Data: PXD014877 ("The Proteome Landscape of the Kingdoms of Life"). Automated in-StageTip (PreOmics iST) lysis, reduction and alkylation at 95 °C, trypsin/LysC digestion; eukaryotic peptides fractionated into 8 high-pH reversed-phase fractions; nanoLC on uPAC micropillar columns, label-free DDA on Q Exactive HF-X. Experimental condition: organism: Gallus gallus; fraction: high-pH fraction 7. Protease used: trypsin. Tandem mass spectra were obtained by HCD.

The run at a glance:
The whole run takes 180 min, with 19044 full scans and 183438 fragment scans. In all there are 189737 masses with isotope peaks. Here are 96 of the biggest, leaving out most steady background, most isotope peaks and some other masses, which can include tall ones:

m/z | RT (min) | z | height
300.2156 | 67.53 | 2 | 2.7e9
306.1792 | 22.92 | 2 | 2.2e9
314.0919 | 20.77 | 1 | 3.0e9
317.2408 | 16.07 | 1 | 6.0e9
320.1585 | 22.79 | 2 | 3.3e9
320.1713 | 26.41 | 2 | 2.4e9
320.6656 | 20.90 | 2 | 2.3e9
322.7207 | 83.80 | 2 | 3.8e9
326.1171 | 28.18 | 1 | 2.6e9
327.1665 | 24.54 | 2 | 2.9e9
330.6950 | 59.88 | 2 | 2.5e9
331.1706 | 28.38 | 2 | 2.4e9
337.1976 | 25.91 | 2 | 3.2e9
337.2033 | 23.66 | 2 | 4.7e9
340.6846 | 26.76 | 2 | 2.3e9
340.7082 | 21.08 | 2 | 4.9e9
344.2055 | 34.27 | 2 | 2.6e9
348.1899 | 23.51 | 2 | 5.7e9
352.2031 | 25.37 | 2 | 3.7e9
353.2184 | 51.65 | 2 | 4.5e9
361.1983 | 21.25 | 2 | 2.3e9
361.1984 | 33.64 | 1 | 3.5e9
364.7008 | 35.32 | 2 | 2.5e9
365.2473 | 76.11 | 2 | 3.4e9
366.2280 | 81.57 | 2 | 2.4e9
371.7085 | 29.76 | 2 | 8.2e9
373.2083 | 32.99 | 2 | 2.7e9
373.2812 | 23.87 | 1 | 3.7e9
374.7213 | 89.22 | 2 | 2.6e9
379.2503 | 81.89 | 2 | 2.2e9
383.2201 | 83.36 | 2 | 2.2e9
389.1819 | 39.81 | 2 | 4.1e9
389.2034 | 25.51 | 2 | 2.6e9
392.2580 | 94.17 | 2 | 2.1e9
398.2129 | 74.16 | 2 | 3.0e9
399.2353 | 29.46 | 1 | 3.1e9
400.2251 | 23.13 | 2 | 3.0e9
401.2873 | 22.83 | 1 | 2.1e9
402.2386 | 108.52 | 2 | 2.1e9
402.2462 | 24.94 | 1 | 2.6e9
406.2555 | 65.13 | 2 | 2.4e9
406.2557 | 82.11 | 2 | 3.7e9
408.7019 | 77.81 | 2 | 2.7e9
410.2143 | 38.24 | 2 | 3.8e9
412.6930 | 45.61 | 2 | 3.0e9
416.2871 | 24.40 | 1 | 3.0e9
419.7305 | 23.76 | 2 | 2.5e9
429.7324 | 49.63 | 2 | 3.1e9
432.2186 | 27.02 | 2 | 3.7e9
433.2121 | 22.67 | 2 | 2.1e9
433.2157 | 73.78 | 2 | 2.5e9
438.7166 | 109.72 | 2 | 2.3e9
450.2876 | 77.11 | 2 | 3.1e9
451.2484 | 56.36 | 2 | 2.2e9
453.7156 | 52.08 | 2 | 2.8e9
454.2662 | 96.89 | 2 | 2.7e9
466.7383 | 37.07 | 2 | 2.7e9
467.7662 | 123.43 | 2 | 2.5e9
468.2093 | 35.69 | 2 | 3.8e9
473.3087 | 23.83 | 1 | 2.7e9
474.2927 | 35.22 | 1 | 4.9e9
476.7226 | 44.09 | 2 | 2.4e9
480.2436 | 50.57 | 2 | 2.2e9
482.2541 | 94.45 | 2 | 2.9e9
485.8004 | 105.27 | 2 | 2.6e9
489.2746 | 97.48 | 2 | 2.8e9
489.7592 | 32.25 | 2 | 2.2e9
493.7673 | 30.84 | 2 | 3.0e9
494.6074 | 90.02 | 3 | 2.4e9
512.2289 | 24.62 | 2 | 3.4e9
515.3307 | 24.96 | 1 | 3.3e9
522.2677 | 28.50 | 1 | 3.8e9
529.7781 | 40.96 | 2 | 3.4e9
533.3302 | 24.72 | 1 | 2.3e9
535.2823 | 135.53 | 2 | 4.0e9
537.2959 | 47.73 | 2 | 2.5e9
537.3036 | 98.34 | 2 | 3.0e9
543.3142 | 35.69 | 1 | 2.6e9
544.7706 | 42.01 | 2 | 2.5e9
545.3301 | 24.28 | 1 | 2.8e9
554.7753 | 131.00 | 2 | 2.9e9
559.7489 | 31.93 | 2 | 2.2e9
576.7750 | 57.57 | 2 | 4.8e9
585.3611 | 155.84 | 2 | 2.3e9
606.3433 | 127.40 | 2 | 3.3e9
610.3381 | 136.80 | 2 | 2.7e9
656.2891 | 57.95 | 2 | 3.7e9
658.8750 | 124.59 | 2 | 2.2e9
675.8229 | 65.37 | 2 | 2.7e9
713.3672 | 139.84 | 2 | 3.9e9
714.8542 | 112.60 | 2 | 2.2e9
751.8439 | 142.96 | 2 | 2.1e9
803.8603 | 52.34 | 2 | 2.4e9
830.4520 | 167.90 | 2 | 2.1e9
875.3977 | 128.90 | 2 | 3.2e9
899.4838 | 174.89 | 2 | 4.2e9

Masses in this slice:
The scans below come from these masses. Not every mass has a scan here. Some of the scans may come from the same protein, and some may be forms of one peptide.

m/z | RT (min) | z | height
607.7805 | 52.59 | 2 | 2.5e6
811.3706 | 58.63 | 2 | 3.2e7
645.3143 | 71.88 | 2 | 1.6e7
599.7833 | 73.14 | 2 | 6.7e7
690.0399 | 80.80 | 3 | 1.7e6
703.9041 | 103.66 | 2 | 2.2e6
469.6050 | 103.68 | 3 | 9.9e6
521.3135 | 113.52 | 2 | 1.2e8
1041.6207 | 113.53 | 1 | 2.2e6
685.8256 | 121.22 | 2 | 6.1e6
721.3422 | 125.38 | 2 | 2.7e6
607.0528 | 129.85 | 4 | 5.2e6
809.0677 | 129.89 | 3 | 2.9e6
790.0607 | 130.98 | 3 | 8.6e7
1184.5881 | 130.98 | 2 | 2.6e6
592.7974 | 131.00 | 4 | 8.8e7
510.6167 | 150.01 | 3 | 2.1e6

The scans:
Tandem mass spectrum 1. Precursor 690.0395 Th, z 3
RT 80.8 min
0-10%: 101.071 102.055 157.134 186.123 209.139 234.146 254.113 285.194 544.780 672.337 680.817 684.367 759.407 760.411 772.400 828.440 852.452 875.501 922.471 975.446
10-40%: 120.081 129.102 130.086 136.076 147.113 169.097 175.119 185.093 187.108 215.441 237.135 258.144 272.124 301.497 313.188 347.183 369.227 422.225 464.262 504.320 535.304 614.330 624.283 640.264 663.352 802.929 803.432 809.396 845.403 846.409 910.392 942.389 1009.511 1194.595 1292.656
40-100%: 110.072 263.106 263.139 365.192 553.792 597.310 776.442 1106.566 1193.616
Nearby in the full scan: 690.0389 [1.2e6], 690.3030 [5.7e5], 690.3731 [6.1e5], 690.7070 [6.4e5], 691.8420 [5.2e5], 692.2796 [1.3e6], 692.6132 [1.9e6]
Best match: LNHVAAGLVSPSLK[Carbamidomethyl]SDTSSK
How sure: probable
Fragment matches:
147.113  y1
234.146  y2
422.225  y4
624.283  y6
809.396  y7
922.471  y8
1009.511  y9
1106.566  y10
553.792  y10^2
1193.616  y11
597.310  y11^2
1292.656  y12
802.929  y16^2
852.452  y17^2
614.330  y18^3
365.192  b3
464.262  b4
535.304  b5
663.352  b7
776.442  b8
875.501  b9
129.102  y1-H2O
130.086  y1-NH3
544.780  y10-H2O^2
347.183  b3-H2O
759.407  b8-NH3
684.367  prec-NH3^3
169.097  internal VS-H2O
185.093  internal SP
187.108  internal VS
209.139  internal HV-CO
237.135  internal HV
254.113  internal SPS-H2O
272.124  internal SPS
313.188  internal AAGL
110.072  imm. H
803.432  y16^2 13C

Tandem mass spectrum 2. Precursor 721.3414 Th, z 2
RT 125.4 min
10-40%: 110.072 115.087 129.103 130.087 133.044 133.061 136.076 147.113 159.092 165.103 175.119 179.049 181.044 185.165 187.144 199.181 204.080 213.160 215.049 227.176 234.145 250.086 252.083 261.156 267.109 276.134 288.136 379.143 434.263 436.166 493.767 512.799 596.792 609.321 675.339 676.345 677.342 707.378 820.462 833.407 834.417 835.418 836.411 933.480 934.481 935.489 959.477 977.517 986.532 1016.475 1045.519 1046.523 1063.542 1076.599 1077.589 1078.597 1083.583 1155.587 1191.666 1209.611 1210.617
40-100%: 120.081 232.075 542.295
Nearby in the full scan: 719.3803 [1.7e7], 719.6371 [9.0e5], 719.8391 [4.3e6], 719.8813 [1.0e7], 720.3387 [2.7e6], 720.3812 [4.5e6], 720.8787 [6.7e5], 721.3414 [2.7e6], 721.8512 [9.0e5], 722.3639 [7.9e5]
Best match: AC[Carbamidomethyl]FQDIC[Carbamidomethyl]LSISK
How sure: secure
Fragment matches:
147.113  y1
234.145  y2
434.263  y4
707.378  y6
820.462  y7
935.489  y8
1063.542  y9
1210.617  y10
232.075  b2
379.143  b3
129.103  y1-H2O
130.087  y1-NH3
1046.523  y9-NH3
204.080  a2
436.166  internal C[Carbamidomethyl]FQ
120.081  imm. F
133.044  imm. C(cam)

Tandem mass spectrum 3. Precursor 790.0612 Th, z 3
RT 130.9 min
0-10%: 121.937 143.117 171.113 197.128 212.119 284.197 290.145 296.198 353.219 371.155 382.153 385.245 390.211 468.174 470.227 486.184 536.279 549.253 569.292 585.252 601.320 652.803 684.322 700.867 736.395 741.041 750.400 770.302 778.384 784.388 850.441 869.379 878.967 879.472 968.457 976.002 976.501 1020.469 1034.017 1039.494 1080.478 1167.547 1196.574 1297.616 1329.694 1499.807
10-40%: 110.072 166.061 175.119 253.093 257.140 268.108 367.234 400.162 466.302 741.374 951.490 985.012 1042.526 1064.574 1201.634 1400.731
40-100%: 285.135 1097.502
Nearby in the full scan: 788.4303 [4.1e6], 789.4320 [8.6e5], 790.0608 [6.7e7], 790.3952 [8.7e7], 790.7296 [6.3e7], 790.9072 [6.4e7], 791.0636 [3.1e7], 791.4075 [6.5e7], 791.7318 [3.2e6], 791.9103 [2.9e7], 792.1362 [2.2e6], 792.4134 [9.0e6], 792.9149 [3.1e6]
Best match: FHDPDSAVVAQHLTNTVFVDR
How sure: secure
Fragment matches:
175.119  y1
290.145  y2
536.279  y4
736.395  y6
850.441  y7
951.490  y8
1064.574  y9
1201.634  y10
601.320  y10^2
1329.694  y11
1400.731  y12
700.867  y12^2
1499.807  y13
750.400  y13^2
878.967  y16^2
985.012  y18^2
1042.526  y19^2
741.041  y20^3
285.135  b2
400.162  b3
770.302  b7
869.379  b8
968.457  b9
1039.494  b10
1167.547  b11
652.803  b12^2
976.002  y18-H2O^2
976.501  y18-NH3^2
1034.017  y19-NH3^2
382.153  b3-H2O
257.140  a2
784.388  prec-NH3^3
253.093  internal HD
371.155  internal PDSA
470.227  internal PDSAV
569.292  internal PDSAVV
110.072  imm. H
741.374  y20^3 13C
879.472  y16^2 13C
Another precursor seems to contribute: AVITVPAYFNDSQR, charge 2, m/z 790.91; its peaks: b2 171.113, b3 284.197, b4 385.245, y3 390.211, y9 1097.502, y10 1196.574, y11 1297.616

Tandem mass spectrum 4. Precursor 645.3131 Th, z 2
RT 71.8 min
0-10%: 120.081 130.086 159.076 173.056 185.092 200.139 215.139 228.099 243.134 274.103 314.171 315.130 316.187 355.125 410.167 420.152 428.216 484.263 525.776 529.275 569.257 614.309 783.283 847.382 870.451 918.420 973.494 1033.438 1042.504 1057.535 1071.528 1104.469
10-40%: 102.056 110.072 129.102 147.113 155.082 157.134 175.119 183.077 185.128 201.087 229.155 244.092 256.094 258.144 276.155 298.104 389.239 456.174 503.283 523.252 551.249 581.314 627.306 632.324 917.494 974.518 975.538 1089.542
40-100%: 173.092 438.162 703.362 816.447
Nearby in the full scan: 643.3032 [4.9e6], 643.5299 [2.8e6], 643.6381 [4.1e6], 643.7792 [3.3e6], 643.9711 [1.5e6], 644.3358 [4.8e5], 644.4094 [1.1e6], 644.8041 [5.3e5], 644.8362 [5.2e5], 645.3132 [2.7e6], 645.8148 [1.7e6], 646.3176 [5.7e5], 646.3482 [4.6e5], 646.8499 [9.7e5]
Best match: EADGTLAENLEK
How sure: secure
Fragment matches:
147.113  y1
276.155  y2
389.239  y3
503.283  y4
632.324  y5
703.362  y6
816.447  y7
917.494  y8
974.518  y9
1089.542  y10
201.087  b2
129.102  y1-H2O
130.086  y1-NH3
258.144  y2-H2O
614.309  y5-H2O
1071.528  y10-H2O
183.077  b2-H2O
298.104  b3-H2O
355.125  b4-H2O
456.174  b5-H2O
569.257  b6-H2O
102.056  a1
173.092  a2
157.134  internal LA-CO
159.076  internal GT
173.056  internal DG
185.128  internal LA
215.139  internal TL
243.134  internal LE
244.092  internal EN
256.094  internal DGT-H2O
274.103  internal DGT
314.171  internal LAE
315.130  internal AEN
428.216  internal LAEN

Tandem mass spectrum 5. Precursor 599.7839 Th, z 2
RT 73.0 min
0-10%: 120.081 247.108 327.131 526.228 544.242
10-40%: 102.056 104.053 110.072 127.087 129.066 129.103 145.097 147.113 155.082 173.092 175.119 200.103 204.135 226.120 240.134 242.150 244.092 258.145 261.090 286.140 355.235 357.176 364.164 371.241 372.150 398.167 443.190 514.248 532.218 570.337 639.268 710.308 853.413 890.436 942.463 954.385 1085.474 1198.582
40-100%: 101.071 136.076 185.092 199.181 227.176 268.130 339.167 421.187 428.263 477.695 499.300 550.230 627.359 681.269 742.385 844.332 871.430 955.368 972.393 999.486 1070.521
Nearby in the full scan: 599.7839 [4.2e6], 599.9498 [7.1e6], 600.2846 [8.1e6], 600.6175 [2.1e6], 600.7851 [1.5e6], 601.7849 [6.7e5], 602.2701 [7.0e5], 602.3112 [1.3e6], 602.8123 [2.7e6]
Best match: ILQYMEGC[Carbamidomethyl]GK
How sure: secure
Fragment matches:
147.113  y1
204.135  y2
364.164  y3
421.187  y4
550.230  y5
681.269  y6
844.332  y7
972.393  y8
1085.474  y9
227.176  b2
355.235  b3
129.103  y1-H2O
532.218  y5-H2O
954.385  y8-H2O
955.368  y8-NH3
477.695  y8-H2O^2
199.181  a2
101.071  imm. Q
102.056  imm. E
104.053  imm. M
136.076  imm. Y

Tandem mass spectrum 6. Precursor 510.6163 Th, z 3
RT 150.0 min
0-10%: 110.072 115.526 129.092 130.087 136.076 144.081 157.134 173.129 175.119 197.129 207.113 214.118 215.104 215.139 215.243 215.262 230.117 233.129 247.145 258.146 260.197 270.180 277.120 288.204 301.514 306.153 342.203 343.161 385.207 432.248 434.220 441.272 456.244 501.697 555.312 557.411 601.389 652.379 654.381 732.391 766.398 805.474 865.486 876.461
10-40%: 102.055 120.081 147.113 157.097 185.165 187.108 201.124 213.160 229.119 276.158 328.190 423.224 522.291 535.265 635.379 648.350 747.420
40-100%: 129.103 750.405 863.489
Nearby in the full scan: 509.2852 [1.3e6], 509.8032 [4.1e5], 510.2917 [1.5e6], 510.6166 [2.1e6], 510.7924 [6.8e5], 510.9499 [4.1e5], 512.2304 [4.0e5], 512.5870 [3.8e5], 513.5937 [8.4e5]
Best match: LVVENVEVLTQMR
How sure: secure
Fragment matches:
175.119  y1
434.220  y3
535.265  y4
648.350  y5
747.420  y6
876.461  y7
213.160  b2
441.272  b4
555.312  b5
654.381  b6
766.398  b7-NH3
185.165  a2
102.055  imm. E
Another precursor seems to contribute: GVIDLVFEK, charge 2, m/z 510.29; its peaks: y1 147.113, b2 157.097, b3 270.180, b4 385.207, y3 423.224, y4 522.291, y5 635.379, y6 750.405, y7 863.489

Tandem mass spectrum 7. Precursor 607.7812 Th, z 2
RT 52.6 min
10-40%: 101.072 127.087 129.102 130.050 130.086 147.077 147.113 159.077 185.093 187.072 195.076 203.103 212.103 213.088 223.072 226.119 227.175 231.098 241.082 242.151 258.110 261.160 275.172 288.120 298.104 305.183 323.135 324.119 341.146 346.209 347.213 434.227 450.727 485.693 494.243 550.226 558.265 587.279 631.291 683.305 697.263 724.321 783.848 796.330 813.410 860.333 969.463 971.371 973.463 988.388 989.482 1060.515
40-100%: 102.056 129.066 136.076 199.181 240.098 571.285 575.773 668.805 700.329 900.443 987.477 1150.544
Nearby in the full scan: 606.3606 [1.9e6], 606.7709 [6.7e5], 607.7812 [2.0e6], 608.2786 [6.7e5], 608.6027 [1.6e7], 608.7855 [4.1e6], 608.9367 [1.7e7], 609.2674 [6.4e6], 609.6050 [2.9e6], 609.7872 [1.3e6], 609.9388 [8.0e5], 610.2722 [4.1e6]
Relative to scan 5, the neutral mass is about 15.99 Da heavier. Recurring here: scan 5's b2, y1 and y5. Shifted by that mass: scan 5's y6 to 697.263, y7 to 860.333, y8 to 988.388.
Best match: ILQYM[Oxidation]EGC[Carbamidomethyl]GK
How sure: secure
Fragment matches:
147.113  y1
550.226  y5
697.263  y6
860.333  y7
988.388  y8
227.175  b2
129.102  y1-H2O
130.086  y1-NH3
796.330  y7-CH4SO
971.371  y8-NH3
485.693  y8-H2O^2
199.181  a2
101.072  imm. Q
102.056  imm. E
136.076  imm. Y

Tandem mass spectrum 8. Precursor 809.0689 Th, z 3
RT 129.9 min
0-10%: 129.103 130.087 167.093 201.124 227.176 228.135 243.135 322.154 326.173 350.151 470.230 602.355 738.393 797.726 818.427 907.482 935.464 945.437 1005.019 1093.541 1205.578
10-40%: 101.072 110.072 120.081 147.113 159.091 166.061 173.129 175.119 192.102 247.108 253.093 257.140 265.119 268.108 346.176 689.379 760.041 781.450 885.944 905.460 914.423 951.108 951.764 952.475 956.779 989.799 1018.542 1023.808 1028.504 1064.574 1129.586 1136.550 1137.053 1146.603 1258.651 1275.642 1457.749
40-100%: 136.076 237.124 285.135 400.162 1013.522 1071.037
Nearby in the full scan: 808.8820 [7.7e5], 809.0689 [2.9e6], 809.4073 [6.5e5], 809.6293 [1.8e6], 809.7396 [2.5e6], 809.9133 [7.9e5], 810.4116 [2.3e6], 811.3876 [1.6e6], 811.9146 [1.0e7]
Best match: FHDPDSAVVAQH[Carbamidomethyl]LTNTVFVDR
How sure: uncertain
Fragment matches:
175.119  y1
1064.574  y9
1258.651  y10
1457.749  y12
907.482  y16^2
1013.522  y18^2
1071.037  y19^2
760.041  y20^3
285.135  b2
400.162  b3
257.140  a2
101.072  imm. Q
110.072  imm. H
120.081  imm. F

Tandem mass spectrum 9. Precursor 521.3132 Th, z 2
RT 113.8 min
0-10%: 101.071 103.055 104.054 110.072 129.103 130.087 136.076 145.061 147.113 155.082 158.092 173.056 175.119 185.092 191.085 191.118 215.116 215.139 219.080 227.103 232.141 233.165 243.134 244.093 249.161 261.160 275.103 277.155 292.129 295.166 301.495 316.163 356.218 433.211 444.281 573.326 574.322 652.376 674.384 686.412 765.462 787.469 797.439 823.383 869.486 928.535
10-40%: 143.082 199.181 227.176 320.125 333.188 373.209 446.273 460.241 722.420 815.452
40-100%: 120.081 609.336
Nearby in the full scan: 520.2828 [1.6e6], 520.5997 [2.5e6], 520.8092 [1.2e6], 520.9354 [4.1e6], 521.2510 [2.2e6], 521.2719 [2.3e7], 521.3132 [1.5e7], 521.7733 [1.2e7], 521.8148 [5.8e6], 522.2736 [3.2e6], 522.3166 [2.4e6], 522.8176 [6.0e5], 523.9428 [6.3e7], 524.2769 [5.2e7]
Best match: LIELISPEK
How sure: secure
Fragment matches:
147.113  y1
373.209  y3
460.241  y4
573.326  y5
686.412  y6
815.452  y7
928.535  y8
227.176  b2
356.218  b3
129.103  y1-H2O
130.087  y1-NH3
797.439  y7-H2O
199.181  a2

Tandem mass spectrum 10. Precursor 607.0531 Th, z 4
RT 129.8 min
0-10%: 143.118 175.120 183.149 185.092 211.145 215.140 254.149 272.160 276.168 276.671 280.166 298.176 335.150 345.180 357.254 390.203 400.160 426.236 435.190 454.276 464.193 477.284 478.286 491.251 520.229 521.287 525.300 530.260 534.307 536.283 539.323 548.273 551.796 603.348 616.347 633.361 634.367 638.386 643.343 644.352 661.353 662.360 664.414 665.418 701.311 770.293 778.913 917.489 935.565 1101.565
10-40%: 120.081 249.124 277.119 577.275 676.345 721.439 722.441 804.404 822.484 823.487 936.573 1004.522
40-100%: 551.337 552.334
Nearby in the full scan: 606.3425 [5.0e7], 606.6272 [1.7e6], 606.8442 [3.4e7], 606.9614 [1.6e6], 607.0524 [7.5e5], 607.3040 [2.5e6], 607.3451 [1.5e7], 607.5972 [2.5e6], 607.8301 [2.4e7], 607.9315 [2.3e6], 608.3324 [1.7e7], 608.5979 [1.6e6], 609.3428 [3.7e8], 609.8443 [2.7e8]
Best match: not identified

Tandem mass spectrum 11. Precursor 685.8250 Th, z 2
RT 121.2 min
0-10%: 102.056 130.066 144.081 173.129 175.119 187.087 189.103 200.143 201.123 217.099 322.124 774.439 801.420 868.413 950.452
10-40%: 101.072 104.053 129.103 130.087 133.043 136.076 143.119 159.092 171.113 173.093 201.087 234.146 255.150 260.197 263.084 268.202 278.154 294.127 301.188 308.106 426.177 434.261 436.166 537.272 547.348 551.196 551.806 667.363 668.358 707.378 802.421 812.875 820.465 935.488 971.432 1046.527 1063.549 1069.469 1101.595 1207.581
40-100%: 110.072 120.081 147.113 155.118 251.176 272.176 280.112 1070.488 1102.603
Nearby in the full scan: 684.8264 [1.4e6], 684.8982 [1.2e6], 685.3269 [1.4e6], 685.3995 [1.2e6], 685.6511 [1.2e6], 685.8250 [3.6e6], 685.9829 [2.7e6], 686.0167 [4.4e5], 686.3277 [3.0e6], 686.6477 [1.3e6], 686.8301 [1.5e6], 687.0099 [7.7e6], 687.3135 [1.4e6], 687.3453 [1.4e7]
Against scan 2, the neutral mass is about 71.03 Da lighter. The peaks in common include that scan's y1, y2, y4, y6, y7, y8 and y9. Shifted by that mass: that scan's b3 to 308.106 (b2 here).
Best match: C[Carbamidomethyl]FQDIC[Carbamidomethyl]LSISK
How sure: secure
Fragment matches:
147.113  y1
234.146  y2
434.261  y4
547.348  y5
707.378  y6
820.465  y7
935.488  y8
1063.549  y9
308.106  b2
436.166  b3
551.196  b4
129.103  y1-H2O
130.087  y1-NH3
1046.527  y9-NH3
133.043  a1
280.112  a2
101.072  imm. Q
120.081  imm. F

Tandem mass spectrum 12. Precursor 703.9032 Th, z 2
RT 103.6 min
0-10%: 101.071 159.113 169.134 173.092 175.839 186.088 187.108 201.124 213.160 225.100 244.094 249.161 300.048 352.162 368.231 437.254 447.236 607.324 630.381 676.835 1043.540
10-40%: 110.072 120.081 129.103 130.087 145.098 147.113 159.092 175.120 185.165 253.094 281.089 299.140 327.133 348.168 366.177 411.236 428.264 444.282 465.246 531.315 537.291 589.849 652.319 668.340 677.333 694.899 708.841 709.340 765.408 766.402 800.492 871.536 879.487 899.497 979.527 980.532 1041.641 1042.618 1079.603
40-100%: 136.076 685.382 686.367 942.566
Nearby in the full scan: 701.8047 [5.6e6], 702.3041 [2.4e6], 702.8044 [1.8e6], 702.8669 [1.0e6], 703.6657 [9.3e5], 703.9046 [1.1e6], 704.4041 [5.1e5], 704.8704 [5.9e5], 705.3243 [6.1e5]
Best match: LN[Deamidated]HVAAGLVSPSLK
How sure: secure
Fragment matches:
147.113  y1
444.282  y4
531.315  y5
630.381  y6
800.492  y8
871.536  y9
942.566  y10
1041.641  y11
589.849  y12^2
366.177  b3
465.246  b4
607.324  b6
129.103  y1-H2O
130.087  y1-NH3
348.168  b3-H2O
447.236  b4-H2O
1043.540  b11-NH3
201.124  a2
437.254  a4
694.899  prec-H2O^2
352.162  internal N[Deamidated]HV
110.072  imm. H

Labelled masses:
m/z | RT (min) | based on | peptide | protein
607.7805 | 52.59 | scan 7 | ILQYM[Oxidation]EGC[Carbamidomethyl]GK | SAAL1
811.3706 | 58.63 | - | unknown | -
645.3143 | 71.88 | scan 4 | EADGTLAENLEK | SAAL1
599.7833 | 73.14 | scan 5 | ILQYMEGC[Carbamidomethyl]GK | SAAL1
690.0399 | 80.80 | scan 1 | LNHVAAGLVSPSLK[Carbamidomethyl]SDTSSK | SRSF11
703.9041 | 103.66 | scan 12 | LN[Deamidated]HVAAGLVSPSLK | SRSF11
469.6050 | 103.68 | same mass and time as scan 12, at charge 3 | LN[Deamidated]HVAAGLVSPSLK | SRSF11
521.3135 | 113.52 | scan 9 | LIELISPEK | SAAL1
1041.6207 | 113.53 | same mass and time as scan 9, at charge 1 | LIELISPEK | SAAL1
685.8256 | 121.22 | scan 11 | C[Carbamidomethyl]FQDIC[Carbamidomethyl]LSISK | SAAL1
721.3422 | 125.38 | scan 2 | AC[Carbamidomethyl]FQDIC[Carbamidomethyl]LSISK | SAAL1
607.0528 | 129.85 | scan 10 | unknown | -
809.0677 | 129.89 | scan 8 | FHDPDSAVVAQH[Carbamidomethyl]LTNTVFVDR (only a guess) | SRSF11, if the peptide is right
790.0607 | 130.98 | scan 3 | FHDPDSAVVAQHLTNTVFVDR | SRSF11
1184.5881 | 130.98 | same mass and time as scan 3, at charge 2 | FHDPDSAVVAQHLTNTVFVDR | SRSF11
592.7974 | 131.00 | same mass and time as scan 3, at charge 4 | FHDPDSAVVAQHLTNTVFVDR | SRSF11
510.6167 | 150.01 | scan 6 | LVVENVEVLTQMR | NCKAP1

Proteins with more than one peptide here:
- Scans 1, 3 and 12: 3 peptides of Serine and arginine rich splicing factor 11 (SRSF11, A0A8V1A1H3). These scans cover residues 57-77 and 172-191 of its 458 residues. Scan 8 may belong here too.
- Scans 2, 4, 5, 7, 9 and 11: 5 peptides of Serum amyloid A like 1 (SAAL1, A0A8V1A1K4). These scans cover residues 36-44, 115-126, 352-361 and 448-459 of its 468 residues.